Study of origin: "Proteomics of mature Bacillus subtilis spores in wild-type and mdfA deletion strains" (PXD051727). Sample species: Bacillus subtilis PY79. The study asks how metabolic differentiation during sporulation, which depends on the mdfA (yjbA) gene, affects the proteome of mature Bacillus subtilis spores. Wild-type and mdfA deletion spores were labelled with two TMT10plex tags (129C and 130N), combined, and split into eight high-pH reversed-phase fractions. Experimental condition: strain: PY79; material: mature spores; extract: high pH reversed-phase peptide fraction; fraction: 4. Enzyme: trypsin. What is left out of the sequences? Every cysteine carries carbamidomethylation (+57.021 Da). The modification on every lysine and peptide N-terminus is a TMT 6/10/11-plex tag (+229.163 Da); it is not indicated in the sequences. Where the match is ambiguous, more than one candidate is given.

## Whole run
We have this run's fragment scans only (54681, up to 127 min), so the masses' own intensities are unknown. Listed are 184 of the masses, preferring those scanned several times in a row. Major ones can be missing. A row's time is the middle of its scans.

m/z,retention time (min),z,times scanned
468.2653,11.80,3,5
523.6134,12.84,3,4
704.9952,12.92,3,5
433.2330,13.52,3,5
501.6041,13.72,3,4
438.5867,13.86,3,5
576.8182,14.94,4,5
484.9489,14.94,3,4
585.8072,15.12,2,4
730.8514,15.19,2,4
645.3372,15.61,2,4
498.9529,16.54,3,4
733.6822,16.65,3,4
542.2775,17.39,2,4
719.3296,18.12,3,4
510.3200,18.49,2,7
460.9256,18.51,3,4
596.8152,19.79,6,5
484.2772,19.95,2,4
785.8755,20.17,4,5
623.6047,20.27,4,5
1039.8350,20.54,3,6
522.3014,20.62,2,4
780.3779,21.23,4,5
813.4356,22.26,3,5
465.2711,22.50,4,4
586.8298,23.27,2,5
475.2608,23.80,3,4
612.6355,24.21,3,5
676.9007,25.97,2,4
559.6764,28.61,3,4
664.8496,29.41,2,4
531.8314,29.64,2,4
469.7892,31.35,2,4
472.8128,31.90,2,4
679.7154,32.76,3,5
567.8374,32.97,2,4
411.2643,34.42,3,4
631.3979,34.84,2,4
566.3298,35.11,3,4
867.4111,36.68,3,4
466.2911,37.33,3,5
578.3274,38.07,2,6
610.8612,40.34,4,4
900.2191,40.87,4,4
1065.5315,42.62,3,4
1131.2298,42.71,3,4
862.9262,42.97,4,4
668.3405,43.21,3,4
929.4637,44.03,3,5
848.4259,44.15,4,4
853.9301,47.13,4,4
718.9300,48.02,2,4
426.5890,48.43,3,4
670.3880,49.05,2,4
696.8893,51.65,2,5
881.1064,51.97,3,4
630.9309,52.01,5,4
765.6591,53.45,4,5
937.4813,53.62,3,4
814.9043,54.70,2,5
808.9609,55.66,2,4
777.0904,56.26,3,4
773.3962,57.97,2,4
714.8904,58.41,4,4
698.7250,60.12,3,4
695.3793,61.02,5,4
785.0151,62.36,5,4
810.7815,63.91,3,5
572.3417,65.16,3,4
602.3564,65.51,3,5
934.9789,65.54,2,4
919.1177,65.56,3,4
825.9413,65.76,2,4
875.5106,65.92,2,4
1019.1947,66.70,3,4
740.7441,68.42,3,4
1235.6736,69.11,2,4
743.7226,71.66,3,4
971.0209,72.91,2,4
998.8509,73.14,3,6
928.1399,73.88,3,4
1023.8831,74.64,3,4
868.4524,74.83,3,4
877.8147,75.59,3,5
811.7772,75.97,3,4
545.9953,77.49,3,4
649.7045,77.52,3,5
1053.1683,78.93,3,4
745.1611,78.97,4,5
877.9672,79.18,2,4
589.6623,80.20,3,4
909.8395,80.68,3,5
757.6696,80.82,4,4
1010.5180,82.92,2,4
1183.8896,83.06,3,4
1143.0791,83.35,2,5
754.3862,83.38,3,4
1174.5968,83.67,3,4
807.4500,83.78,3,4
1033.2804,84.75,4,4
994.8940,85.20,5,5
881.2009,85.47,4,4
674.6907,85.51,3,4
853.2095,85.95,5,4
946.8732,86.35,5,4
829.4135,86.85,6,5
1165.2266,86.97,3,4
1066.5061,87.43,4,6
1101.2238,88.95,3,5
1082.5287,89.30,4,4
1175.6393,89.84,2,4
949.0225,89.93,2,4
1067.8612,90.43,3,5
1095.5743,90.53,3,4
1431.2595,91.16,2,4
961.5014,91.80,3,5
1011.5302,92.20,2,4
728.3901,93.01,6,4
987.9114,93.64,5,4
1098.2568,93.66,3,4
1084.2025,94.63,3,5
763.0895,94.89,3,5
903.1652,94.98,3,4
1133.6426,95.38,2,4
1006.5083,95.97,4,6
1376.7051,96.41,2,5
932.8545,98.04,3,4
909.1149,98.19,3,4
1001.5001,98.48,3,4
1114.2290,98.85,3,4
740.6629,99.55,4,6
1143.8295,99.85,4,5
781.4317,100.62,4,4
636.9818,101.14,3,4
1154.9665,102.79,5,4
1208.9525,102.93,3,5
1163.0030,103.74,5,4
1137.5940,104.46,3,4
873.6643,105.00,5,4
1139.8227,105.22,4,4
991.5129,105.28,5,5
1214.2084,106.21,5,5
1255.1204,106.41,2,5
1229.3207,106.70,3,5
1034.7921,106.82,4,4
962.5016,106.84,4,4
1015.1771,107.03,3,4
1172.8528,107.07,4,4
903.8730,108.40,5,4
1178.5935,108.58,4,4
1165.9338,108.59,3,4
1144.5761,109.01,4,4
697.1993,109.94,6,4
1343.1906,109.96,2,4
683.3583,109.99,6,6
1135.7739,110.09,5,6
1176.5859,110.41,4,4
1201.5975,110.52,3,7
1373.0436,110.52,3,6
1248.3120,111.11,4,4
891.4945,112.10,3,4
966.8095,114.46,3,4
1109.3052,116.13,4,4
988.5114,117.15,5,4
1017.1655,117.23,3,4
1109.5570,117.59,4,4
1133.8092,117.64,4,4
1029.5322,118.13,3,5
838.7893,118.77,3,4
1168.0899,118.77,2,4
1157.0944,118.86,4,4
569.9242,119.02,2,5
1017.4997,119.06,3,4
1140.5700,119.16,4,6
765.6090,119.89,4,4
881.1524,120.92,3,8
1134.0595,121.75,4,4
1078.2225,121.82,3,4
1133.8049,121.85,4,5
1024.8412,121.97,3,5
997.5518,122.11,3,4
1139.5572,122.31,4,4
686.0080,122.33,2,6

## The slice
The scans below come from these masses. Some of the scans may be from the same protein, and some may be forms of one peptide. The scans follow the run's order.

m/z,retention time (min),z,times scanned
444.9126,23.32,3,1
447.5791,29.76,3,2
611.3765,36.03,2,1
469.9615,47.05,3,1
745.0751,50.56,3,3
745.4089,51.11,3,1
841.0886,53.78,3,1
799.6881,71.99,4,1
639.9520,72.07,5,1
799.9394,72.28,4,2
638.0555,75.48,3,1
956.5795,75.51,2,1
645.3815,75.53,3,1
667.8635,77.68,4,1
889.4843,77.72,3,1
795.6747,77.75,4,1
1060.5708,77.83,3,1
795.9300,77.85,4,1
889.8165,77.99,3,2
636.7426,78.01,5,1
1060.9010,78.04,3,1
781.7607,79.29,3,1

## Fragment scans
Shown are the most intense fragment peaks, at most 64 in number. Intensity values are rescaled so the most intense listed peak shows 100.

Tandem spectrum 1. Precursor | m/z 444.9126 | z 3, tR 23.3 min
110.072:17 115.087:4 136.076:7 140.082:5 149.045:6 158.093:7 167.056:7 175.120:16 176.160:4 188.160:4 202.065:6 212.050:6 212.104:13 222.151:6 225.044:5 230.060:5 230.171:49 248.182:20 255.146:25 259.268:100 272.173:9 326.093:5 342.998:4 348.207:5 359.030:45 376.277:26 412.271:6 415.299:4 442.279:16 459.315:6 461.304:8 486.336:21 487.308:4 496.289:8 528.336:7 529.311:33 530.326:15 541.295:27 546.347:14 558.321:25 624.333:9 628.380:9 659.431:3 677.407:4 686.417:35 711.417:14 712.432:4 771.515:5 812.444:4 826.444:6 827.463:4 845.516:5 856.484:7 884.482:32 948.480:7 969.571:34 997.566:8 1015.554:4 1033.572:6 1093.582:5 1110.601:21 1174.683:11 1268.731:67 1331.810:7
Ranked matches: {"GRDM(ox)VSGLPR": 0.99}
From: Cell shape-determining protein Mbl (mbl, P39751)
Fragment ions:
110.072 17 ?
115.087 4 ?
136.076 7 ?
140.082 5 ?
149.045 6 ?
158.093 7 y1-17
167.056 7 ?
175.120 16 y1
176.160 4 ?
188.160 4 ?
202.065 6 ?
212.050 6 ?
212.104 13 ?
222.151 6 b2^2+
225.044 5 ?
230.060 5 ?
230.171 49 whole tag
248.182 20 ?
255.146 25 y2-17
259.268 100 ?
272.173 9 y2
326.093 5 ?
342.998 4 ?
348.207 5 ?
359.030 45 ?
376.277 26 ?
412.271 6 ?
415.299 4 a2
442.279 16 y4
459.315 6 ?
461.304 8 ?
486.336 21 ?
487.308 4 ?
496.289 8 ?
528.336 7 ?
529.311 33 y5
530.326 15 a3
541.295 27 b3-17
546.347 14 ?
558.321 25 b3
624.333 9 ?
628.380 9 y6
659.431 3 ?
677.407 4 ?
686.417 35 ?
711.417 14 y7-64
712.432 4 ?
771.515 5 ?
812.444 4 ?
826.444 6 y8-64
827.463 4 b6-64
845.516 5 ?
856.484 7 ?
884.482 32 b7-64
948.480 7 b7
969.571 34 ?
997.566 8 b8-64
1015.554 4 ?
1033.572 6 ?
1093.582 5 ?
1110.601 21 ?
1174.683 11 ?
1268.731 67 ?
1331.810 7 ?

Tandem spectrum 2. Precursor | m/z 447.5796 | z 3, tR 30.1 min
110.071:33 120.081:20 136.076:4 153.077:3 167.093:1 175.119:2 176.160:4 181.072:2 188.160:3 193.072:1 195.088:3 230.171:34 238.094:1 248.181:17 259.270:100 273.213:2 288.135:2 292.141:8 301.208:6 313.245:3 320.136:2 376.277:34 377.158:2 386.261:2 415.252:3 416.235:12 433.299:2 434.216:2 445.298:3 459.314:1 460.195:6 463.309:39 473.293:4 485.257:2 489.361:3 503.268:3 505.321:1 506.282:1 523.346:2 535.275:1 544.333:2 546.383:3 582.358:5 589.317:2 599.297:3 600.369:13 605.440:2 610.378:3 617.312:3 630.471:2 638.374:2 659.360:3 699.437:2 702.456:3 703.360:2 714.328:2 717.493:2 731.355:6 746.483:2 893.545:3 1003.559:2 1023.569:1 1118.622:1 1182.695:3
Ranked matches: unknown

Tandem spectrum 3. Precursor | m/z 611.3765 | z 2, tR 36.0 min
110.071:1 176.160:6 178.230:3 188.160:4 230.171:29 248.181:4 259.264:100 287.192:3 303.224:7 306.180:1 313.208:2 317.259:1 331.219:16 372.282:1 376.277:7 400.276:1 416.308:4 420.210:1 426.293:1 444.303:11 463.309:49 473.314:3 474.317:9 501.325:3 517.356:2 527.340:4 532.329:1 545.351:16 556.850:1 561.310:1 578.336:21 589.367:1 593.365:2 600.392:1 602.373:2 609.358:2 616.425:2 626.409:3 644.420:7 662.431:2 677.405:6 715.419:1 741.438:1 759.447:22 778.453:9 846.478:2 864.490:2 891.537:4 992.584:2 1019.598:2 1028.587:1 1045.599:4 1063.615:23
Ranked matches: {"TITVN(deam)SK": 0.99}
From: Cell shape-determining protein Mbl (mbl, P39751)
Fragment ions:
110.071 1 ?
176.160 6 ?
178.230 3 ?
188.160 4 ?
230.171 29 whole tag
248.181 4 ?
259.264 100 ?
287.192 3 ?
303.224 7 a1
306.180 1 ?
313.208 2 ?
317.259 1 ?
331.219 16 b1
372.282 1 ?
376.277 7 y1
400.276 1 ?
416.308 4 a2
420.210 1 ?
426.293 1 b2-18
444.303 11 b2
463.309 49 y2
473.314 3 ?
474.317 9 ?
501.325 3 ?
517.356 2 a3
527.340 4 b3-18
532.329 1 ?
545.351 16 b3
556.850 1 ?
561.310 1 y3-17
578.336 21 y3
589.367 1 ?
593.365 2 ?
600.392 1 ?
602.373 2 p-18^2+
609.358 2 ?
616.425 2 a4
626.409 3 b4-18
644.420 7 b4
662.431 2 ?
677.405 6 y4
715.419 1 ?
741.438 1 b5-18
759.447 22 b5
778.453 9 y5
846.478 2 b6
864.490 2 ?
891.537 4 y6
992.584 2 ?
1019.598 2 ?
1028.587 1 ?
1045.599 4 ?
1063.615 23 ?

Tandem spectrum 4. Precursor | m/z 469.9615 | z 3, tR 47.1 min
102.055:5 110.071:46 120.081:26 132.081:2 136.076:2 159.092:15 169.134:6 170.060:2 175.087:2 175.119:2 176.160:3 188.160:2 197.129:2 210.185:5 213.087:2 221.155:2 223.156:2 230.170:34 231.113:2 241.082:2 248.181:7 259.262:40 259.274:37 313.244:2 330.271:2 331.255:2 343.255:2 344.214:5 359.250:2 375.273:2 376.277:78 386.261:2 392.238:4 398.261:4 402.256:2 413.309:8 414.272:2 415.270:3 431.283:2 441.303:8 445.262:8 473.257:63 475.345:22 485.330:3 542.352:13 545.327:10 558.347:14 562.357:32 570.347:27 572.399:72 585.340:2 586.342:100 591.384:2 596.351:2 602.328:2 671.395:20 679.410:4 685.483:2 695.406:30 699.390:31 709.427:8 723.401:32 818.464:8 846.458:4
Ranked matches: {"NELHIPVK": 0.99}
From: Signal recognition particle receptor FtsY (ftsY, P51835)
Fragment ions:
102.055 5 imm(E)
110.071 46 imm(H)
120.081 26 ?
132.081 2 ?
136.076 2 ?
159.092 15 ?
169.134 6 int(PV-28)
170.060 2 ?
175.087 2 ?
175.119 2 ?
176.160 3 ?
188.160 2 ?
197.129 2 int(PV)
210.185 5 ?
213.087 2 ?
221.155 2 ?
223.156 2 ?
230.170 34 whole tag
231.113 2 ?
241.082 2 ?
248.181 7 ?
259.262 40 ?
259.274 37 ?
313.244 2 ?
330.271 2 ?
331.255 2 ?
343.255 2 ?
344.214 5 b1
359.250 2 y1-17
375.273 2 ?
376.277 78 y1
386.261 2 ?
392.238 4 ?
398.261 4 ?
402.256 2 ?
413.309 8 ?
414.272 2 ?
415.270 3 ?
431.283 2 ?
441.303 8 ?
445.262 8 a2
473.257 63 b2
475.345 22 y2
485.330 3 ?
542.352 13 ?
545.327 10 ?
558.347 14 a3
562.357 32 ?
570.347 27 ?
572.399 72 y3
585.340 2 ?
586.342 100 b3
591.384 2 ?
596.351 2 ?
602.328 2 ?
671.395 20 ?
679.410 4 ?
685.483 2 y4
695.406 30 a4
699.390 31 ?
709.427 8 ?
723.401 32 b4
818.464 8 ?
846.458 4 ?

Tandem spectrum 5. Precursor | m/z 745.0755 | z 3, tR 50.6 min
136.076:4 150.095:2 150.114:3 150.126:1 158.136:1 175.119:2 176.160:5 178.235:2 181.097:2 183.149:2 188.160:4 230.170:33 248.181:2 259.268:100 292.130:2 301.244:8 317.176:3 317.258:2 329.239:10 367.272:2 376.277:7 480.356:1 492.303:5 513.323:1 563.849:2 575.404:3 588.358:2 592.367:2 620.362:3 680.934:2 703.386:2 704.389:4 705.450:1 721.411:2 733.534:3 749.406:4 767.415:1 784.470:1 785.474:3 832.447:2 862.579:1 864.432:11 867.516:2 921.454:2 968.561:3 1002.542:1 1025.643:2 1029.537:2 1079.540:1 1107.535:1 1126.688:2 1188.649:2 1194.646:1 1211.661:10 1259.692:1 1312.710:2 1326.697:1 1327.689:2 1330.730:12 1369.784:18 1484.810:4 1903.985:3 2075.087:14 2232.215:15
Ranked matches: {"VYQEN(deam)GWTYEKK": 0.99}
From: Uncharacterized protein YitL (yitL, O06747)
Fragment ions:
136.076 4 imm(Y)
150.095 2 ?
150.114 3 ?
150.126 1 ?
158.136 1 ?
175.119 2 ?
176.160 5 ?
178.235 2 ?
181.097 2 ?
183.149 2 ?
188.160 4 ?
230.170 33 whole tag
248.181 2 ?
259.268 100 ?
292.130 2 ?
301.244 8 a1
317.176 3 ?
317.258 2 ?
329.239 10 b1
367.272 2 y2^2+
376.277 7 y1
480.356 1 ?
492.303 5 b2
513.323 1 y4^2+
563.849 2 y5^2+
575.404 3 ?
588.358 2 ?
592.367 2 a3
620.362 3 b3
680.934 2 ?
703.386 2 ?
704.389 4 ?
705.450 1 ?
721.411 2 a4
733.534 3 y2
749.406 4 b4
767.415 1 ?
784.470 1 ?
785.474 3 ?
832.447 2 ?
862.579 1 y3
864.432 11 b5
867.516 2 ?
921.454 2 b6
968.561 3 ?
1002.542 1 ?
1025.643 2 y4
1029.537 2 ?
1079.540 1 a7
1107.535 1 b7
1126.688 2 y5
1188.649 2 ?
1194.646 1 ?
1211.661 10 ?
1259.692 1 ?
1312.710 2 ?
1326.697 1 ?
1327.689 2 ?
1330.730 12 ?
1369.784 18 y7
1484.810 4 y8
1903.985 3 ?
2075.087 14 ?
2232.215 15 ?

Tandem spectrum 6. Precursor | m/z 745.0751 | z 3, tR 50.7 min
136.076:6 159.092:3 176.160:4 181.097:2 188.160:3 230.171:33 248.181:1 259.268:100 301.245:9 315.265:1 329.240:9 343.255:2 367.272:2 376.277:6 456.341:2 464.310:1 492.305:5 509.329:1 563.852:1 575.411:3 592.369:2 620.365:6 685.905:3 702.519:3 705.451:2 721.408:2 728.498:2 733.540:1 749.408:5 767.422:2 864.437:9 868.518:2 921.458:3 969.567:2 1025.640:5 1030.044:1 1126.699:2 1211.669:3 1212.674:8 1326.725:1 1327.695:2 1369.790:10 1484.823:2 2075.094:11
The same precursor as scan 5 and at about the same time. Shared peaks include that scan's y1, y2, y2^2+, y4, y5, y5^2+, y7 and y8.
Ranked matches: {"VYQEN(deam)GWTYEKK": 0.99}
From: Uncharacterized protein YitL (yitL, O06747)
Fragment ions:
136.076 6 imm(Y)
159.092 3 imm(W)
176.160 4 ?
181.097 2 ?
188.160 3 ?
230.171 33 whole tag
248.181 1 ?
259.268 100 ?
301.245 9 a1
315.265 1 ?
329.240 9 b1
343.255 2 ?
367.272 2 y2^2+
376.277 6 y1
456.341 2 ?
464.310 1 a2
492.305 5 b2
509.329 1 ?
563.852 1 y5^2+
575.411 3 ?
592.369 2 a3
620.365 6 b3
685.905 3 ?
702.519 3 ?
705.451 2 ?
721.408 2 a4
728.498 2 ?
733.540 1 y2
749.408 5 b4
767.422 2 ?
864.437 9 b5
868.518 2 ?
921.458 3 b6
969.567 2 ?
1025.640 5 y4
1030.044 1 ?
1126.699 2 y5
1211.669 3 ?
1212.674 8 ?
1326.725 1 ?
1327.695 2 ?
1369.790 10 y7
1484.823 2 y8
2075.094 11 ?

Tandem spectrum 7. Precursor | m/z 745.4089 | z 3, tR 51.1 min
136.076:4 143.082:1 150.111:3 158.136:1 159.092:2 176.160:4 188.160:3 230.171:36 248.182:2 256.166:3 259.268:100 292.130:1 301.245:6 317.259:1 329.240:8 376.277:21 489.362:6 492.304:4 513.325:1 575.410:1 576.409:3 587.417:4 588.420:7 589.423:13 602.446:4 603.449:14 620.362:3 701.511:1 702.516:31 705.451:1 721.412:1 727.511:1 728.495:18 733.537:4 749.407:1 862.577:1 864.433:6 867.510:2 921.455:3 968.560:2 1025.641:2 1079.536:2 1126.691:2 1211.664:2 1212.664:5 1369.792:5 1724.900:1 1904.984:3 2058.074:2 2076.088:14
Ranked matches: {"VYQEN(deam)GWTYEKK selected as M+1": 0.90}
From: Uncharacterized protein YitL (yitL, O06747)
Fragment ions:
136.076 4 imm(Y)
143.082 1 ?
150.111 3 ?
158.136 1 ?
159.092 2 imm(W)
176.160 4 ?
188.160 3 ?
230.171 36 whole tag
248.182 2 ?
256.166 3 ?
259.268 100 ?
292.130 1 ?
301.245 6 a1
317.259 1 ?
329.240 8 b1
376.277 21 y1
489.362 6 ?
492.304 4 b2
513.325 1 y4^2+
575.410 1 ?
576.409 3 ?
587.417 4 ?
588.420 7 ?
589.423 13 ?
602.446 4 ?
603.449 14 ?
620.362 3 b3
701.511 1 ?
702.516 31 ?
705.451 1 ?
721.412 1 a4
727.511 1 ?
728.495 18 ?
733.537 4 y2
749.407 1 b4
862.577 1 y3
864.433 6 b5
867.510 2 ?
921.455 3 b6
968.560 2 ?
1025.641 2 y4
1079.536 2 ?
1126.691 2 y5
1211.664 2 ?
1212.664 5 ?
1369.792 5 y7
1724.900 1 y10-17
1904.984 3 y11
2058.074 2 ?
2076.088 14 ?

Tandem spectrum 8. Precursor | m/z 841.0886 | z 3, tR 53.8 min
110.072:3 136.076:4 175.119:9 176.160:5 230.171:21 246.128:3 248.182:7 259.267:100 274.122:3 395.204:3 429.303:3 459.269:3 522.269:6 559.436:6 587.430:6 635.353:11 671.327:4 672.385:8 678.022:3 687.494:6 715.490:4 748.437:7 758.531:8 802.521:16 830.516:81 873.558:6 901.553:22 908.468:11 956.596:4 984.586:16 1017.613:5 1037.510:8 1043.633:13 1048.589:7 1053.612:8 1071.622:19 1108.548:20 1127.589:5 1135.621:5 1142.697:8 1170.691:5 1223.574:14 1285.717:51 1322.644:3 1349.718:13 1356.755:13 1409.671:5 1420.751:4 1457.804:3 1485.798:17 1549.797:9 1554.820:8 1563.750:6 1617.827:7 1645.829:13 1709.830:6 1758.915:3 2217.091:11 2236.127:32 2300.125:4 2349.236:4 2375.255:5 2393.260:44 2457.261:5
Ranked matches: {"KQDAM(ox)SVDAECILTYM(ox)R": 0.99}
From: Uncharacterized protein YitL (yitL, O06747)
Fragment ions:
110.072 3 ?
136.076 4 imm(Y)
175.119 9 y1
176.160 5 ?
230.171 21 whole tag
246.128 3 ?
248.182 7 ?
259.267 100 ?
274.122 3 ?
395.204 3 ?
429.303 3 ?
459.269 3 ?
522.269 6 y4-64
559.436 6 a1
587.430 6 b1
635.353 11 y5-64
671.327 4 ?
672.385 8 ?
678.022 3 ?
687.494 6 a2
715.490 4 b2
748.437 7 y6-64
758.531 8 ?
802.521 16 a3
830.516 81 b3
873.558 6 a4
901.553 22 b4
908.468 11 y7-64
956.596 4 ?
984.586 16 b5-64
1017.613 5 ?
1037.510 8 y8-64
1043.633 13 ?
1048.589 7 b5
1053.612 8 ?
1071.622 19 b6-64
1108.548 20 y9-64
1127.589 5 ?
1135.621 5 b6
1142.697 8 ?
1170.691 5 b7-64
1223.574 14 y10-64
1285.717 51 b8-64
1322.644 3 y11-64
1349.718 13 b8
1356.755 13 b9-64
1409.671 5 y12-64
1420.751 4 b9
1457.804 3 ?
1485.798 17 b10-64
1549.797 9 b10
1554.820 8 ?
1563.750 6 ?
1617.827 7 ?
1645.829 13 b11-64
1709.830 6 b11
1758.915 3 b12-64
2217.091 11 ?
2236.127 32 ?
2300.125 4 ?
2349.236 4 ?
2375.255 5 ?
2393.260 44 ?
2457.261 5 ?

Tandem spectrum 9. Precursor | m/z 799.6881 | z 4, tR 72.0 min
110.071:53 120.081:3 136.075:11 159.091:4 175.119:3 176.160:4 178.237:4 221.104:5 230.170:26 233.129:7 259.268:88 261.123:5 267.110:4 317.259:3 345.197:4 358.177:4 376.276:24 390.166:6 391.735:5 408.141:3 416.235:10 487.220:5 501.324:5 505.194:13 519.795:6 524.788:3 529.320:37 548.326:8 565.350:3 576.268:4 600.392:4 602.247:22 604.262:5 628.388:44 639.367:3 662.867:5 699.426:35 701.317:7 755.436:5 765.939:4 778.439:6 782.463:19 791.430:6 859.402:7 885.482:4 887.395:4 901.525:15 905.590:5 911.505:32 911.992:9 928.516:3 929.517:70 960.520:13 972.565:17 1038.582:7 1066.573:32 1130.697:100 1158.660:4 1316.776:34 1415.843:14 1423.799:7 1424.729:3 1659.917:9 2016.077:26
Ranked matches: {"DALVATEHLPPYEDVWPQKGDK": 0.99}
From: Uncharacterized protein YitL (yitL, O06747)
Fragment ions:
110.071 53 imm(H)
120.081 3 ?
136.075 11 imm(Y)
159.091 4 imm(W)
175.119 3 ?
176.160 4 ?
178.237 4 ?
221.104 5 ?
230.170 26 whole tag
233.129 7 int(PY-28)
259.268 88 ?
261.123 5 int(PY)
267.110 4 int(EH)
317.259 3 ?
345.197 4 b1
358.177 4 int(PPY)
376.276 24 y1
390.166 6 int(PYE)
391.735 5 ?
408.141 3 int(YED)
416.235 10 b2
487.220 5 int(PPYE)
501.324 5 a3
505.194 13 int(PYED)
519.795 6 ?
524.788 3 b8-18^2+
529.320 37 b3
548.326 8 y3
565.350 3 ?
576.268 4 ?
600.392 4 a4
602.247 22 int(PPYED)
604.262 5 int(PYEDV)
628.388 44 b4
639.367 3 ?
662.867 5 ?
699.426 35 b5
701.317 7 int(PPYEDV)
755.436 5 ?
765.939 4 y9^2+
778.439 6 ?
782.463 19 b6-18
791.430 6 ?
859.402 7 ?
885.482 4 ?
887.395 4 ?
901.525 15 a7
905.590 5 y4
911.505 32 b7-18
911.992 9 y11^2+
928.516 3 ?
929.517 70 b7
960.520 13 y12^2+
972.565 17 ?
1038.582 7 a8
1066.573 32 b8
1130.697 100 y6
1158.660 4 ?
1316.776 34 y7
1415.843 14 y8
1423.799 7 ?
1424.729 3 ?
1659.917 9 y10
2016.077 26 ?

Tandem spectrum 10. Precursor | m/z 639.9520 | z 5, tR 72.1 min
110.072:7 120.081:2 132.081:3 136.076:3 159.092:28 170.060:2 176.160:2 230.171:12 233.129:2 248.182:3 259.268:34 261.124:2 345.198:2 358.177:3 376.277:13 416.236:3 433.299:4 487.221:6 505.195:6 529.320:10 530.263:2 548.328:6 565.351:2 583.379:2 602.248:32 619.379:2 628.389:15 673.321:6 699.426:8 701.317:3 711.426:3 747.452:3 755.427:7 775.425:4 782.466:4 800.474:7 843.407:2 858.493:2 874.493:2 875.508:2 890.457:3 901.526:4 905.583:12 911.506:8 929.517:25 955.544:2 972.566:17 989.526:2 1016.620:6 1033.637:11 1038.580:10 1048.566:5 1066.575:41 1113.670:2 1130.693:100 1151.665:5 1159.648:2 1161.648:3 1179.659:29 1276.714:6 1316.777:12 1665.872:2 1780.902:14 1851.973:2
The same neutral mass as scan 9, in a different charge state and at about the same time. Shared peaks include scan 9's b5, b7, b8, y1, y3, y4, y6 and y7.
Ranked matches: {"DALVATEHLPPYEDVWPQKGDK": 0.99}
From: Uncharacterized protein YitL (yitL, O06747)
Fragment ions:
110.072 7 imm(H)
120.081 2 ?
132.081 3 ?
136.076 3 imm(Y)
159.092 28 imm(W)
170.060 2 ?
176.160 2 ?
230.171 12 whole tag
233.129 2 int(PY-28)
248.182 3 ?
259.268 34 ?
261.124 2 int(PY)
345.198 2 b1
358.177 3 int(PPY)
376.277 13 y1
416.236 3 b2
433.299 4 ?
487.221 6 int(PPYE)
505.195 6 int(PYED)
529.320 10 b3
530.263 2 ?
548.328 6 y3
565.351 2 ?
583.379 2 int(PQK)
602.248 32 int(PPYED)
619.379 2 ?
628.389 15 b4
673.321 6 ?
699.426 8 b5
701.317 3 int(PPYEDV)
711.426 3 ?
747.452 3 ?
755.427 7 int(PQKGD)
775.425 4 ?
782.466 4 b6-18
800.474 7 b6
843.407 2 ?
858.493 2 ?
874.493 2 ?
875.508 2 ?
890.457 3 ?
901.526 4 a7
905.583 12 y4
911.506 8 b7-18
929.517 25 b7
955.544 2 ?
972.566 17 ?
989.526 2 ?
1016.620 6 y5-17
1033.637 11 y5
1038.580 10 a8
1048.566 5 b8-18
1066.575 41 b8
1113.670 2 y6-17
1130.693 100 y6
1151.665 5 a9
1159.648 2 ?
1161.648 3 b9-18
1179.659 29 b9
1276.714 6 b10
1316.777 12 y7
1665.872 2 b13
1780.902 14 b14
1851.973 2 ?

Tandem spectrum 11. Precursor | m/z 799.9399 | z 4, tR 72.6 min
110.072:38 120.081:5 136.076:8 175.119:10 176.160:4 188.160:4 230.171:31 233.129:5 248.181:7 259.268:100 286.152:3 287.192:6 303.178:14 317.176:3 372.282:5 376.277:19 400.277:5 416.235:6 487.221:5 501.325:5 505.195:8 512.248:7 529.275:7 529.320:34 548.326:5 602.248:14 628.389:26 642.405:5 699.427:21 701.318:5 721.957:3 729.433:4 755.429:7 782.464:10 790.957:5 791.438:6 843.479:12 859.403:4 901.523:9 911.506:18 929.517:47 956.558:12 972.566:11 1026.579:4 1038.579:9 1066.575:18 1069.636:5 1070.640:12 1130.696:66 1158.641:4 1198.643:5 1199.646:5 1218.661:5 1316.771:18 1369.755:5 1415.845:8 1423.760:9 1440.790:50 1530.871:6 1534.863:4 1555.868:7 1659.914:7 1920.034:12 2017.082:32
Ranked matches: {"DALVATEHLPPYEDVWPQKGDK selected as M+1": 0.99}
From: Uncharacterized protein YitL (yitL, O06747)
Fragment ions:
110.072 38 imm(H)
120.081 5 ?
136.076 8 imm(Y)
175.119 10 ?
176.160 4 ?
188.160 4 ?
230.171 31 whole tag
233.129 5 ?
248.181 7 ?
259.268 100 ?
286.152 3 ?
287.192 6 ?
303.178 14 ?
317.176 3 ?
372.282 5 ?
376.277 19 y1
400.277 5 ?
416.235 6 b2
487.221 5 int(PPYE)
501.325 5 a3
505.195 8 int(PYED)
512.248 7 ?
529.275 7 ?
529.320 34 b3
548.326 5 y3
602.248 14 int(PPYED)
628.389 26 b4
642.405 5 ?
699.427 21 b5
701.318 5 int(PPYEDV)
721.957 3 ?
729.433 4 ?
755.429 7 int(PQKGD)
782.464 10 b6-18
790.957 5 ?
791.438 6 ?
843.479 12 ?
859.403 4 ?
901.523 9 a7
911.506 18 b7-18
929.517 47 b7
956.558 12 ?
972.566 11 ?
1026.579 4 ?
1038.579 9 a8
1066.575 18 b8
1069.636 5 ?
1070.640 12 ?
1130.696 66 y6
1158.641 4 ?
1198.643 5 y16^2+
1199.646 5 ?
1218.661 5 ?
1316.771 18 y7
1369.755 5 ?
1415.845 8 y8
1423.760 9 ?
1440.790 50 ?
1530.871 6 y9
1534.863 4 ?
1555.868 7 ?
1659.914 7 y10
1920.034 12 y12
2017.082 32 y13

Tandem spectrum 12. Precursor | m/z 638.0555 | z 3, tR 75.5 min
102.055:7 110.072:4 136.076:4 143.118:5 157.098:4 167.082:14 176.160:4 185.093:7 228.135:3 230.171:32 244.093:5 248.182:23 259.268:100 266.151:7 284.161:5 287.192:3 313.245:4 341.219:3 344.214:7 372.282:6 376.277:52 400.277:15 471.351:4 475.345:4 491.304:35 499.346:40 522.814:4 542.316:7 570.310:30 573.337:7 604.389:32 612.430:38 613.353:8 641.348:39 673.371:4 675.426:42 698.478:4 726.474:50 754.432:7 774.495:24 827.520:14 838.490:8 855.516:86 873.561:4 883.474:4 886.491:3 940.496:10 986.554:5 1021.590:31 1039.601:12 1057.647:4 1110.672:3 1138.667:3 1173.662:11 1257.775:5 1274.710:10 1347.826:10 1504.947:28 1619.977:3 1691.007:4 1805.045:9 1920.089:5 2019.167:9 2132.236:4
Ranked matches: {"GIVLNEPSVVALDK": 0.99}
From: Cell shape-determining protein Mbl (mbl, P39751)
Fragment ions:
102.055 7 imm(E)
110.072 4 ?
136.076 4 ?
143.118 5 ?
157.098 4 int(PS-28)
167.082 14 int(PS-18)
176.160 4 ?
185.093 7 int(PS)
228.135 3 int(LN)
230.171 32 whole tag
244.093 5 int(NE)
248.182 23 ?
259.268 100 ?
266.151 7 int(PSV-18)
284.161 5 int(PSV)
287.192 3 b1
313.245 4 ?
341.219 3 ?
344.214 7 ?
372.282 6 a2
376.277 52 y1
400.277 15 b2
471.351 4 a3
475.345 4 ?
491.304 35 y2
499.346 40 b3
522.814 4 ?
542.316 7 ?
570.310 30 ?
573.337 7 ?
604.389 32 y3
612.430 38 b4
613.353 8 ?
641.348 39 ?
673.371 4 ?
675.426 42 y4
698.478 4 a5
726.474 50 b5
754.432 7 ?
774.495 24 y5
827.520 14 a6
838.490 8 b6-17
855.516 86 b6
873.561 4 y6
883.474 4 ?
886.491 3 ?
940.496 10 ?
986.554 5 ?
1021.590 31 b8-18
1039.601 12 b8
1057.647 4 y8
1110.672 3 a9
1138.667 3 b9
1173.662 11 ?
1257.775 5 ?
1274.710 10 ?
1347.826 10 ?
1504.947 28 ?
1619.977 3 ?
1691.007 4 ?
1805.045 9 ?
1920.089 5 ?
2019.167 9 ?
2132.236 4 ?

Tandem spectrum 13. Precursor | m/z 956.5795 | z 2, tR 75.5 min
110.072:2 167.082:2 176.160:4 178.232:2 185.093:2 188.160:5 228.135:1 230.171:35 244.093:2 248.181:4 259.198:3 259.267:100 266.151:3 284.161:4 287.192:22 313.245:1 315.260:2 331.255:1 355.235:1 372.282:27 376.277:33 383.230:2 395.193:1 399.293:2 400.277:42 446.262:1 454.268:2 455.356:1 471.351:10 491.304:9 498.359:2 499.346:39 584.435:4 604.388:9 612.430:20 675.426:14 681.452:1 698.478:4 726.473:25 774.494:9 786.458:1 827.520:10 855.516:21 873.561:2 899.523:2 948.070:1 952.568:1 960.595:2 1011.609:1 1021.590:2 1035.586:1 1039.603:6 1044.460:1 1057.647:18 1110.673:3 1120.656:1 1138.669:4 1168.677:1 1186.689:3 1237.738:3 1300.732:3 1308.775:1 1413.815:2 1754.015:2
The same neutral mass as scan 12, at another charge and at about the same time. Recurring here: that scan's b9, y1, y2, y3, y4, y5, y6 and y8.
Ranked matches: {"GIVLNEPSVVALDK": 0.99}
From: Cell shape-determining protein Mbl (mbl, P39751)
Fragment ions:
110.072 2 ?
167.082 2 int(PS-18)
176.160 4 ?
178.232 2 ?
185.093 2 int(PS)
188.160 5 ?
228.135 1 int(LN)
230.171 35 whole tag
244.093 2 int(NE)
248.181 4 ?
259.198 3 a1
259.267 100 ?
266.151 3 int(PSV-18)
284.161 4 int(PSV)
287.192 22 b1
313.245 1 ?
315.260 2 ?
331.255 1 ?
355.235 1 ?
372.282 27 a2
376.277 33 y1
383.230 2 int(PSVV)
395.193 1 ?
399.293 2 ?
400.277 42 b2
446.262 1 ?
454.268 2 int(PSVVA)
455.356 1 ?
471.351 10 a3
491.304 9 y2
498.359 2 ?
499.346 39 b3
584.435 4 a4
604.388 9 y3
612.430 20 b4
675.426 14 y4
681.452 1 ?
698.478 4 a5
726.473 25 b5
774.494 9 y5
786.458 1 ?
827.520 10 a6
855.516 21 b6
873.561 2 y6
899.523 2 ?
948.070 1 p-17^2+
952.568 1 b7
960.595 2 y7
1011.609 1 a8
1021.590 2 b8-18
1035.586 1 ?
1039.603 6 b8
1044.460 1 ?
1057.647 18 y8
1110.673 3 a9
1120.656 1 b9-18
1138.669 4 b9
1168.677 1 y9-18
1186.689 3 y9
1237.738 3 b10
1300.732 3 y10
1308.775 1 b11
1413.815 2 y11
1754.015 2 ?

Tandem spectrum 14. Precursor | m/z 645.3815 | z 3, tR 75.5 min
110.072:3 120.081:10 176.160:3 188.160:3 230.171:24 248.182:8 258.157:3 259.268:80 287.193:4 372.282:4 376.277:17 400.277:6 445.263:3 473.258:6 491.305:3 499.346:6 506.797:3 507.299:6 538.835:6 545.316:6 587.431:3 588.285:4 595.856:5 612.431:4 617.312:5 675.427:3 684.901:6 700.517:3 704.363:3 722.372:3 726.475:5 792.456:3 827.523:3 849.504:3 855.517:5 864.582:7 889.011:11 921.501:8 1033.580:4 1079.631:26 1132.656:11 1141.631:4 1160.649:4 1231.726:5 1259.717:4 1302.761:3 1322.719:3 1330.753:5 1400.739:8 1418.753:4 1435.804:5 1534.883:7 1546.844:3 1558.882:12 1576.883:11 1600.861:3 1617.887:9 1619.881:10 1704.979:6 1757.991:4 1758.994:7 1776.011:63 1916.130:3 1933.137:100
Ranked matches: no reliable match

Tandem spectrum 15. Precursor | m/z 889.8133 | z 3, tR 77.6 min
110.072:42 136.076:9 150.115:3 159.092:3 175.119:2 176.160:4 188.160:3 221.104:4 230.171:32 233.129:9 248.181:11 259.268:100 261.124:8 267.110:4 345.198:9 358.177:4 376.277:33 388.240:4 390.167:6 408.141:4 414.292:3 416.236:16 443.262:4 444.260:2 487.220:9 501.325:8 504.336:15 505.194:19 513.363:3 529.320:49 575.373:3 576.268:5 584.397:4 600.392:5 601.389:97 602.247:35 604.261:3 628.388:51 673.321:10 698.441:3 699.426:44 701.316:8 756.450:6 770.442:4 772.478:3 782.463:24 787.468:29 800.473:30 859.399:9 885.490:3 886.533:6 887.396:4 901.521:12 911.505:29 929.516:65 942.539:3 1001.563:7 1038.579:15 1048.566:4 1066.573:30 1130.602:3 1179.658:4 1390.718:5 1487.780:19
Ranked matches: {"DALVATEHLPPYEDVWPQK selected as M+1": 0.99}
From: Uncharacterized protein YitL (yitL, O06747)
Fragment ions:
110.072 42 imm(H)
136.076 9 imm(Y)
150.115 3 ?
159.092 3 imm(W)
175.119 2 ?
176.160 4 ?
188.160 3 ?
221.104 4 ?
230.171 32 whole tag
233.129 9 int(PY-28)
248.181 11 ?
259.268 100 ?
261.124 8 int(PY)
267.110 4 int(EH)
345.198 9 b1
358.177 4 int(PPY)
376.277 33 y1
388.240 4 a2
390.167 6 int(PYE)
408.141 4 int(YED)
414.292 3 ?
416.236 16 b2
443.262 4 ?
444.260 2 ?
487.220 9 int(PPYE)
501.325 8 a3
504.336 15 y2
505.194 19 int(PYED)
513.363 3 ?
529.320 49 b3
575.373 3 ?
576.268 5 ?
584.397 4 ?
600.392 5 a4
601.389 97 y3
602.247 35 int(PPYED)
604.261 3 int(PYEDV)
628.388 51 b4
673.321 10 ?
698.441 3 ?
699.426 44 b5
701.316 8 int(PPYEDV)
756.450 6 ?
770.442 4 y4-17
772.478 3 a6
782.463 24 b6-18
787.468 29 y4
800.473 30 b6
859.399 9 ?
885.490 3 ?
886.533 6 y5
887.396 4 ?
901.521 12 a7
911.505 29 b7-18
929.516 65 b7
942.539 3 ?
1001.563 7 y6
1038.579 15 a8
1048.566 4 b8-18
1066.573 30 b8
1130.602 3 y7
1179.658 4 b9
1390.718 5 y9
1487.780 19 y10

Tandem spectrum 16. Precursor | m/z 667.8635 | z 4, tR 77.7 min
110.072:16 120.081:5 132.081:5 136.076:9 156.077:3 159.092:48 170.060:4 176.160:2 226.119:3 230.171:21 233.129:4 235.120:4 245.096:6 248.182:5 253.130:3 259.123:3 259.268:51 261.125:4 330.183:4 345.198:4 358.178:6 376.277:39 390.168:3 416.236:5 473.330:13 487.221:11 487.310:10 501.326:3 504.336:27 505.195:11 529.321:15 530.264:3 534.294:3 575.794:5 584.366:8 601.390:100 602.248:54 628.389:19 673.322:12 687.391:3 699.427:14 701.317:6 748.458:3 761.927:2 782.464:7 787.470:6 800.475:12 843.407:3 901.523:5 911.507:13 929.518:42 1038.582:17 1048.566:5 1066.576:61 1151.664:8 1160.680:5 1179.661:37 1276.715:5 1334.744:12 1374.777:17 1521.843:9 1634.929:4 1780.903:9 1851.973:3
Ranked matches: {"DALVATEHLPPYEDVWPQK selected as M+2": 0.99}
From: Uncharacterized protein YitL (yitL, O06747)
Fragment ions:
110.072 16 imm(H)
120.081 5 ?
132.081 5 ?
136.076 9 imm(Y)
156.077 3 ?
159.092 48 imm(W)
170.060 4 ?
176.160 2 ?
226.119 3 int(PQ)
230.171 21 whole tag
233.129 4 int(PY-28)
235.120 4 ?
245.096 6 ?
248.182 5 ?
253.130 3 ?
259.123 3 ?
259.268 51 ?
261.125 4 int(PY)
330.183 4 ?
345.198 4 b1
358.178 6 int(PPY)
376.277 39 y1
390.168 3 int(PYE)
416.236 5 b2
473.330 13 ?
487.221 11 int(PPYE)
487.310 10 y2-17
501.326 3 a3
504.336 27 y2
505.195 11 int(PYED)
529.321 15 b3
530.264 3 ?
534.294 3 ?
575.794 5 ?
584.366 8 y3-17
601.390 100 y3
602.248 54 int(PPYED)
628.389 19 b4
673.322 12 ?
687.391 3 b11^2+
699.427 14 b5
701.317 6 int(PPYEDV)
748.458 3 ?
761.927 2 ?
782.464 7 b6-18
787.470 6 y4
800.475 12 b6
843.407 3 ?
901.523 5 a7
911.507 13 b7-18
929.518 42 b7
1038.582 17 a8
1048.566 5 b8-18
1066.576 61 b8
1151.664 8 a9
1160.680 5 ?
1179.661 37 b9
1276.715 5 b10
1334.744 12 ?
1374.777 17 ?
1521.843 9 ?
1634.929 4 ?
1780.903 9 b14
1851.973 3 ?

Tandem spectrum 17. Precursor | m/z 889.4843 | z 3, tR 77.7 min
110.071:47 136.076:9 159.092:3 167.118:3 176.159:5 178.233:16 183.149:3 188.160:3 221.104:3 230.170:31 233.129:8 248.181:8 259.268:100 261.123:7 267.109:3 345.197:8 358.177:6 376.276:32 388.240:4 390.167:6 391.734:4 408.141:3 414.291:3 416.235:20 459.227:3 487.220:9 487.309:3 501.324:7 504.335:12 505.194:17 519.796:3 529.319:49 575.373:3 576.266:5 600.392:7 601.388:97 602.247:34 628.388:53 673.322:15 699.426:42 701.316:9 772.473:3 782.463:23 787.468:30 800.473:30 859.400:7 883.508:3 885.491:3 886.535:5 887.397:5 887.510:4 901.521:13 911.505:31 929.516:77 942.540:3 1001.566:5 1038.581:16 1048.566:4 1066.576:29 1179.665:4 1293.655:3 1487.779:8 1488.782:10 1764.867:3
Against scan 9, the neutral mass is about 529.29 Da lighter. Recurring here: scan 9's b1, b2, b3, b4, b5, b7, b8 and y1. Shifted by that mass: that scan's y7 to 787.468 (y4 here), y8 to 886.535 (y5 here).
Ranked matches: {"DALVATEHLPPYEDVWPQK": 0.90}
From: Uncharacterized protein YitL (yitL, O06747)
Fragment ions:
110.071 47 imm(H)
136.076 9 imm(Y)
159.092 3 imm(W)
167.118 3 ?
176.159 5 ?
178.233 16 ?
183.149 3 ?
188.160 3 ?
221.104 3 ?
230.170 31 whole tag
233.129 8 int(PY-28)
248.181 8 ?
259.268 100 ?
261.123 7 int(PY)
267.109 3 int(EH)
345.197 8 b1
358.177 6 int(PPY)
376.276 32 y1
388.240 4 a2
390.167 6 int(PYE)
391.734 4 ?
408.141 3 int(YED)
414.291 3 ?
416.235 20 b2
459.227 3 ?
487.220 9 int(PPYE)
487.309 3 y2-17
501.324 7 a3
504.335 12 y2
505.194 17 int(PYED)
519.796 3 ?
529.319 49 b3
575.373 3 ?
576.266 5 ?
600.392 7 a4
601.388 97 y3
602.247 34 int(PPYED)
628.388 53 b4
673.322 15 ?
699.426 42 b5
701.316 9 int(PPYEDV)
772.473 3 a6
782.463 23 b6-18
787.468 30 y4
800.473 30 b6
859.400 7 ?
883.508 3 ?
885.491 3 ?
886.535 5 y5
887.397 5 ?
887.510 4 ?
901.521 13 a7
911.505 31 b7-18
929.516 77 b7
942.540 3 ?
1001.566 5 y6
1038.581 16 a8
1048.566 4 b8-18
1066.576 29 b8
1179.665 4 b9
1293.655 3 ?
1487.779 8 y10
1488.782 10 y10 M+1
1764.867 3 ?

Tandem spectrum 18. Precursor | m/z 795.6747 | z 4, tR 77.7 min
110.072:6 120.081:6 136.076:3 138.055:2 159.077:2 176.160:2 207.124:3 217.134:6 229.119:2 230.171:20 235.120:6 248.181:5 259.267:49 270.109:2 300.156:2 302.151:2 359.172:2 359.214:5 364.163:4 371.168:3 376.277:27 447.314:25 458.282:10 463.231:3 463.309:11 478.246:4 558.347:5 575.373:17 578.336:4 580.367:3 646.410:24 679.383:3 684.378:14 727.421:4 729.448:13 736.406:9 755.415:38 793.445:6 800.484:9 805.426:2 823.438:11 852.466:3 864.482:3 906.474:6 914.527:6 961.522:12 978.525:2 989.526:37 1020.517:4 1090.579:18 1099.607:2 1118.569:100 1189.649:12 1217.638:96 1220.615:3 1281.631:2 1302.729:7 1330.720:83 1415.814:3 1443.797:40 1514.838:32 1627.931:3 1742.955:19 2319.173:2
Ranked matches: {"EVPEAPHEVLLALDATTGQNAM(ox)AQAK selected as M+1": 0.90, "EVPEAPHEVLLALDATTGQ(deam)NAM(ox)AQAK": 0.05}
Either deamidation, or the instrument picked a heavier isotope.
From: Signal recognition particle receptor FtsY (ftsY, P51835)
Fragment ions for the leading candidate:
110.072 6 imm(H)
120.081 6 ?
136.076 3 ?
138.055 2 ?
159.077 2 int(TG)
176.160 2 ?
207.124 3 int(PH-28)
217.134 6 ?
229.119 2 int(EV)
230.171 20 whole tag
235.120 6 int(PH)
248.181 5 ?
259.267 49 ?
270.109 2 ?
300.156 2 int(ALD)
302.151 2 ?
359.172 2 ?
359.214 5 b1
364.163 4 int(PHE)
371.168 3 int(GQNA)
376.277 27 y1
447.314 25 y2
458.282 10 b2
463.231 3 int(PHEV)
463.309 11 ?
478.246 4 ?
558.347 5 y3-17
575.373 17 y3
578.336 4 ?
580.367 3 ?
646.410 24 y4
679.383 3 ?
684.378 14 b4
727.421 4 a5
729.448 13 y5-64
736.406 9 ?
755.415 38 b5
793.445 6 y5
800.484 9 y6-64
805.426 2 ?
823.438 11 ?
852.466 3 b6
864.482 3 y6
906.474 6 ?
914.527 6 y7-64
961.522 12 ?
978.525 2 y7
989.526 37 b7
1020.517 4 ?
1090.579 18 a8
1099.607 2 y9-64
1118.569 100 b8
1189.649 12 a9
1217.638 96 b9
1220.615 3 ?
1281.631 2 ?
1302.729 7 a10
1330.720 83 b10
1415.814 3 a11
1443.797 40 b11
1514.838 32 b12
1627.931 3 b13
1742.955 19 b14
2319.173 2 ?

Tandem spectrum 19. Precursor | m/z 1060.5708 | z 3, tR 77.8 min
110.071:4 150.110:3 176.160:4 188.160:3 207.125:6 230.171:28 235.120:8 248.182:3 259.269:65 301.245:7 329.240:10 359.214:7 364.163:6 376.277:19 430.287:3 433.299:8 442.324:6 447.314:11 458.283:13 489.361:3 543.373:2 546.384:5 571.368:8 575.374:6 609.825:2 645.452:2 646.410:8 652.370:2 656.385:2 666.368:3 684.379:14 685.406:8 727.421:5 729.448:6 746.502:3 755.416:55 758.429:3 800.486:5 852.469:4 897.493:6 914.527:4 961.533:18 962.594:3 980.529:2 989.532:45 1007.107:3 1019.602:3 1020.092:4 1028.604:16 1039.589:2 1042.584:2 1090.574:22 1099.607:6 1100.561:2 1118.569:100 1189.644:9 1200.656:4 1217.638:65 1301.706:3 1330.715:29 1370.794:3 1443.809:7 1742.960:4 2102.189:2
Ranked matches: {"EVPEAPHEVLLALDATTGQNAM(ox)AQAK selected as M+1": 0.95}
From: Signal recognition particle receptor FtsY (ftsY, P51835)
Fragment ions:
110.071 4 imm(H)
150.110 3 ?
176.160 4 ?
188.160 3 ?
207.125 6 int(PH-28)
230.171 28 whole tag
235.120 8 int(PH)
248.182 3 ?
259.269 65 ?
301.245 7 ?
329.240 10 ?
359.214 7 b1
364.163 6 int(PHE)
376.277 19 y1
430.287 3 a2
433.299 8 ?
442.324 6 ?
447.314 11 y2
458.283 13 b2
489.361 3 ?
543.373 2 ?
546.384 5 ?
571.368 8 ?
575.374 6 y3
609.825 2 ?
645.452 2 ?
646.410 8 y4
652.370 2 ?
656.385 2 a4
666.368 3 b4-18
684.379 14 b4
685.406 8 ?
727.421 5 a5
729.448 6 y5-64
746.502 3 ?
755.416 55 b5
758.429 3 ?
800.486 5 y6-64
852.469 4 b6
897.493 6 ?
914.527 4 y7-64
961.533 18 a7
962.594 3 ?
980.529 2 ?
989.532 45 b7
1007.107 3 ?
1019.602 3 ?
1020.092 4 ?
1028.604 16 ?
1039.589 2 ?
1042.584 2 y8-64
1090.574 22 a8
1099.607 6 y9-64
1100.561 2 b8-18
1118.569 100 b8
1189.644 9 a9
1200.656 4 y10-64
1217.638 65 b9
1301.706 3 y11-64
1330.715 29 b10
1370.794 3 ?
1443.809 7 b11
1742.960 4 b14
2102.189 2 ?

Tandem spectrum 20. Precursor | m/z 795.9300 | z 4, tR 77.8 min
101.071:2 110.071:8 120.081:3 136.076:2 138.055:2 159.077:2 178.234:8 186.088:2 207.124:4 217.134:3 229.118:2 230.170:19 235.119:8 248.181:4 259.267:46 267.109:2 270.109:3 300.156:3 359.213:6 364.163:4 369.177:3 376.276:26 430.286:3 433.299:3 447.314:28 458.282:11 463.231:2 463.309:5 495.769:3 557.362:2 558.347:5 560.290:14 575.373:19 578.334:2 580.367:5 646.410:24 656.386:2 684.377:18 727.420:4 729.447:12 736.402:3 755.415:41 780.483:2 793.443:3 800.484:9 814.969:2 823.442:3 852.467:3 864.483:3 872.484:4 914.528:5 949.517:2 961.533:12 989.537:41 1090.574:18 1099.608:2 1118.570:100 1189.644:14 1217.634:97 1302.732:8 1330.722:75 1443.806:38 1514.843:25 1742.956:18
Ranked matches: {"EVPEAPHEVLLALDATTGQNAM(ox)AQAK selected as M+2": 0.95}
From: Signal recognition particle receptor FtsY (ftsY, P51835)
Fragment ions:
101.071 2 imm(Q)
110.071 8 imm(H)
120.081 3 ?
136.076 2 ?
138.055 2 ?
159.077 2 int(TG)
178.234 8 ?
186.088 2 int(GQ)
207.124 4 int(PH-28)
217.134 3 ?
229.118 2 int(EV)
230.170 19 whole tag
235.119 8 int(PH)
248.181 4 ?
259.267 46 ?
267.109 2 int(HE)
270.109 3 ?
300.156 3 int(ALD)
359.213 6 b1
364.163 4 int(PHE)
369.177 3 ?
376.276 26 y1
430.286 3 a2
433.299 3 ?
447.314 28 y2
458.282 11 b2
463.231 2 int(PHEV)
463.309 5 ?
495.769 3 ?
557.362 2 y3-18
558.347 5 y3-17
560.290 14 ?
575.373 19 y3
578.334 2 ?
580.367 5 ?
646.410 24 y4
656.386 2 a4
684.377 18 b4
727.420 4 a5
729.447 12 y5-64
736.402 3 ?
755.415 41 b5
780.483 2 ?
793.443 3 y5
800.484 9 y6-64
814.969 2 ?
823.442 3 ?
852.467 3 b6
864.483 3 y6
872.484 4 ?
914.528 5 y7-64
949.517 2 ?
961.533 12 ?
989.537 41 ?
1090.574 18 a8
1099.608 2 y9-64
1118.570 100 b8
1189.644 14 a9
1217.634 97 b9
1302.732 8 a10
1330.722 75 b10
1443.806 38 b11
1514.843 25 b12
1742.956 18 b14

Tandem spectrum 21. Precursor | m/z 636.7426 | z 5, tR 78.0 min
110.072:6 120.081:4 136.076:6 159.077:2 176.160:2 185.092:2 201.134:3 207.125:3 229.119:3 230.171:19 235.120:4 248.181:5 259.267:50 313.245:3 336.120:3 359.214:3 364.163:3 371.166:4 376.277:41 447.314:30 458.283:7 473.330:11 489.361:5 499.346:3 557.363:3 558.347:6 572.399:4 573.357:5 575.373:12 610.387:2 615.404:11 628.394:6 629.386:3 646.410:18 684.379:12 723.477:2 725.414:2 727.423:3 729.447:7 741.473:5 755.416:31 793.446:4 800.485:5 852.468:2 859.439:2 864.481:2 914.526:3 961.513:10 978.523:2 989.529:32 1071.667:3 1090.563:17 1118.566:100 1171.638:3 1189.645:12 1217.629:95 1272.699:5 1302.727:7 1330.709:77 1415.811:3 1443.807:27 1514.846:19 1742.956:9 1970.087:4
Ranked matches: {"EVPEAPHEVLLALDATTGQNAM(ox)AQAK selected as M+1": 0.98}
From: Signal recognition particle receptor FtsY (ftsY, P51835)
Fragment ions:
110.072 6 imm(H)
120.081 4 ?
136.076 6 ?
159.077 2 int(TG)
176.160 2 ?
185.092 2 ?
201.134 3 ?
207.125 3 int(PH-28)
229.119 3 int(EV)
230.171 19 whole tag
235.120 4 int(PH)
248.181 5 ?
259.267 50 ?
313.245 3 ?
336.120 3 ?
359.214 3 b1
364.163 3 int(PHE)
371.166 4 int(GQNA)
376.277 41 y1
447.314 30 y2
458.283 7 b2
473.330 11 ?
489.361 5 ?
499.346 3 ?
557.363 3 y3-18
558.347 6 y3-17
572.399 4 ?
573.357 5 ?
575.373 12 y3
610.387 2 ?
615.404 11 ?
628.394 6 ?
629.386 3 y4-17
646.410 18 y4
684.379 12 b4
723.477 2 ?
725.414 2 ?
727.423 3 a5
729.447 7 y5-64
741.473 5 ?
755.416 31 b5
793.446 4 y5
800.485 5 y6-64
852.468 2 b6
859.439 2 y15-18^2+
864.481 2 y6
914.526 3 y7-64
961.513 10 ?
978.523 2 y7
989.529 32 b7
1071.667 3 ?
1090.563 17 ?
1118.566 100 b8
1171.638 3 ?
1189.645 12 a9
1217.629 95 b9
1272.699 5 ?
1302.727 7 ?
1330.709 77 ?
1415.811 3 a11
1443.807 27 b11
1514.846 19 b12
1742.956 9 b14
1970.087 4 ?

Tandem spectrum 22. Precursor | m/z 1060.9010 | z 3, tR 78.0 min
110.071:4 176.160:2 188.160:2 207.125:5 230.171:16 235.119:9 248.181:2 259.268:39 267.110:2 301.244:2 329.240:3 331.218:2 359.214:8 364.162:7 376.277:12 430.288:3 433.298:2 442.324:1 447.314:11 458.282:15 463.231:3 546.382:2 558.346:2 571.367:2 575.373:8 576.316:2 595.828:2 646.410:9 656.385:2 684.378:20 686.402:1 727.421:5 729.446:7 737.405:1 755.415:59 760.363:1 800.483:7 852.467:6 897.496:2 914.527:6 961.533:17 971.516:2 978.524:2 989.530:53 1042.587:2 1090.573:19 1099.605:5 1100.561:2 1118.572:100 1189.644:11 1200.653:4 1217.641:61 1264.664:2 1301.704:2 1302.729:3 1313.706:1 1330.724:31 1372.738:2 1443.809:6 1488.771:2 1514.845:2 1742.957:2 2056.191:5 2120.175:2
Ranked matches: {"EVPEAPHEVLLALDATTGQNAM(ox)AQAK selected as M+2": 0.99}
From: Signal recognition particle receptor FtsY (ftsY, P51835)
Fragment ions:
110.071 4 imm(H)
176.160 2 ?
188.160 2 ?
207.125 5 int(PH-28)
230.171 16 whole tag
235.119 9 int(PH)
248.181 2 ?
259.268 39 ?
267.110 2 int(HE)
301.244 2 ?
329.240 3 ?
331.218 2 a1
359.214 8 b1
364.162 7 int(PHE)
376.277 12 y1
430.288 3 a2
433.298 2 ?
442.324 1 ?
447.314 11 y2
458.282 15 b2
463.231 3 int(PHEV)
546.382 2 ?
558.346 2 y3-17
571.367 2 ?
575.373 8 y3
576.316 2 int(PHEVL)
595.828 2 ?
646.410 9 y4
656.385 2 a4
684.378 20 b4
686.402 1 ?
727.421 5 a5
729.446 7 y5-64
737.405 1 b5-18
755.415 59 b5
760.363 1 ?
800.483 7 y6-64
852.467 6 b6
897.496 2 ?
914.527 6 y7-64
961.533 17 a7
971.516 2 b7-18
978.524 2 y7
989.530 53 b7
1042.587 2 y8-64
1090.573 19 a8
1099.605 5 y9-64
1100.561 2 b8-18
1118.572 100 b8
1189.644 11 a9
1200.653 4 y10-64
1217.641 61 b9
1264.664 2 y10
1301.704 2 y11-64
1302.729 3 a10
1313.706 1 ?
1330.724 31 b10
1372.738 2 y12-64
1443.809 6 b11
1488.771 2 ?
1514.845 2 b12
1742.957 2 b14
2056.191 5 ?
2120.175 2 ?

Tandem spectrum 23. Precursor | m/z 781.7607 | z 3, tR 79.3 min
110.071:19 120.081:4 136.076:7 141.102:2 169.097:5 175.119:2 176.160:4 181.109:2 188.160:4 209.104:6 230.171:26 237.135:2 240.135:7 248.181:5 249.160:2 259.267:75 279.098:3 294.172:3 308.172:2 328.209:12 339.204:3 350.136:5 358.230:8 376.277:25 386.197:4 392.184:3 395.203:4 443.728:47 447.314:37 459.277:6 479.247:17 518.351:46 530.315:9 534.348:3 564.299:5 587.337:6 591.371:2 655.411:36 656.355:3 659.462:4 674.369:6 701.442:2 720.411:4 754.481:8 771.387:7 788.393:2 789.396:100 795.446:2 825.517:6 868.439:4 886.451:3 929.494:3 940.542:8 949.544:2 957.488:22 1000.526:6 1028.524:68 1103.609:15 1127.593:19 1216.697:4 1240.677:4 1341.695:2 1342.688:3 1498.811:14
Ranked matches: {"QTAGSDPAAVIYDAVHAAK": 0.99}
From: Signal recognition particle receptor FtsY (ftsY, P51835)
Fragment ions:
110.071 19 imm(H)
120.081 4 ?
136.076 7 imm(Y)
141.102 2 int(PA-28)
169.097 5 int(PA)
175.119 2 ?
176.160 4 ?
181.109 2 int(HA-28)
188.160 4 ?
209.104 6 int(HA)
230.171 26 whole tag
237.135 2 int(VH)
240.135 7 int(PAA)
248.181 5 ?
249.160 2 ?
259.267 75 ?
279.098 3 int(YD)
294.172 3 ?
308.172 2 int(AVH)
328.209 12 y4^2+
339.204 3 int(PAAV)
350.136 5 int(YDA)
358.230 8 b1
376.277 25 y1
386.197 4 ?
392.184 3 int(IYD)
395.203 4 ?
443.728 47 ?
447.314 37 y2
459.277 6 b2
479.247 17 ?
518.351 46 y3
530.315 9 b3
534.348 3 ?
564.299 5 ?
587.337 6 b4
591.371 2 ?
655.411 36 y4
656.355 3 b5-18
659.462 4 ?
674.369 6 b5
701.442 2 ?
720.411 4 y12-18^2+
754.481 8 y5
771.387 7 b6-18
788.393 2 ?
789.396 100 b6
795.446 2 ?
825.517 6 y6
868.439 4 b7-18
886.451 3 b7
929.494 3 a8
940.542 8 y7
949.544 2 ?
957.488 22 b8
1000.526 6 a9
1028.524 68 b9
1103.609 15 y8
1127.593 19 b10
1216.697 4 y9
1240.677 4 b11
1341.695 2 ?
1342.688 3 ?
1498.811 14 ?

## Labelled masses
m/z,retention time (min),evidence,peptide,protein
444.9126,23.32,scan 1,GRDM(ox)VSGLPR,mbl
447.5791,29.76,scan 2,unlabelled,-
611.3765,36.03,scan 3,TITVN(deam)SK,mbl
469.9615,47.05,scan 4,NELHIPVK,ftsY
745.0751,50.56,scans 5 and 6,VYQEN(deam)GWTYEKK,yitL
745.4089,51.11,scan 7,VYQEN(deam)GWTYEKK selected as M+1,yitL
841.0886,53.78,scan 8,KQDAM(ox)SVDAECILTYM(ox)R,yitL
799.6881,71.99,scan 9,DALVATEHLPPYEDVWPQKGDK,yitL
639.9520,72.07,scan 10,DALVATEHLPPYEDVWPQKGDK,yitL
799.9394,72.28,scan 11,DALVATEHLPPYEDVWPQKGDK selected as M+1,yitL
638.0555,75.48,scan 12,GIVLNEPSVVALDK,mbl
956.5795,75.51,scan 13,GIVLNEPSVVALDK,mbl
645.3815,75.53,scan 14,unlabelled,-
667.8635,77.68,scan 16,DALVATEHLPPYEDVWPQK selected as M+2,yitL
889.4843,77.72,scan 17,DALVATEHLPPYEDVWPQK,yitL
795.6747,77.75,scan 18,EVPEAPHEVLLALDATTGQNAM(ox)AQAK selected as M+1,ftsY
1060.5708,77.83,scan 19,EVPEAPHEVLLALDATTGQNAM(ox)AQAK selected as M+1,ftsY
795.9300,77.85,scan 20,EVPEAPHEVLLALDATTGQNAM(ox)AQAK selected as M+2,ftsY
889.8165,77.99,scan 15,DALVATEHLPPYEDVWPQK selected as M+1,yitL
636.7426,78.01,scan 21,EVPEAPHEVLLALDATTGQNAM(ox)AQAK selected as M+1,ftsY
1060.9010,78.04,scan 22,EVPEAPHEVLLALDATTGQNAM(ox)AQAK selected as M+2,ftsY
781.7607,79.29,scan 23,QTAGSDPAAVIYDAVHAAK,ftsY

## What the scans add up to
- Scans 1, 3, 12 and 13: 3 peptides of Cell shape-determining protein Mbl (mbl, P39751). These scans cover residues 23-36 and 226-242 of its 333 residues.
- Scans 4, 18, 19, 20, 21, 22 and 23: 3 peptides of Signal recognition particle receptor FtsY (ftsY, P51835). These scans cover residues 181-199, 234-259 and 289-296 of its 329 residues.
- Scans 5, 6, 7, 8, 9, 10, 11, 15, 16 and 17: 4 peptides of Uncharacterized protein YitL (yitL, O06747). These scans cover residues 110-131, 230-246 and 287-298 of its 298 residues.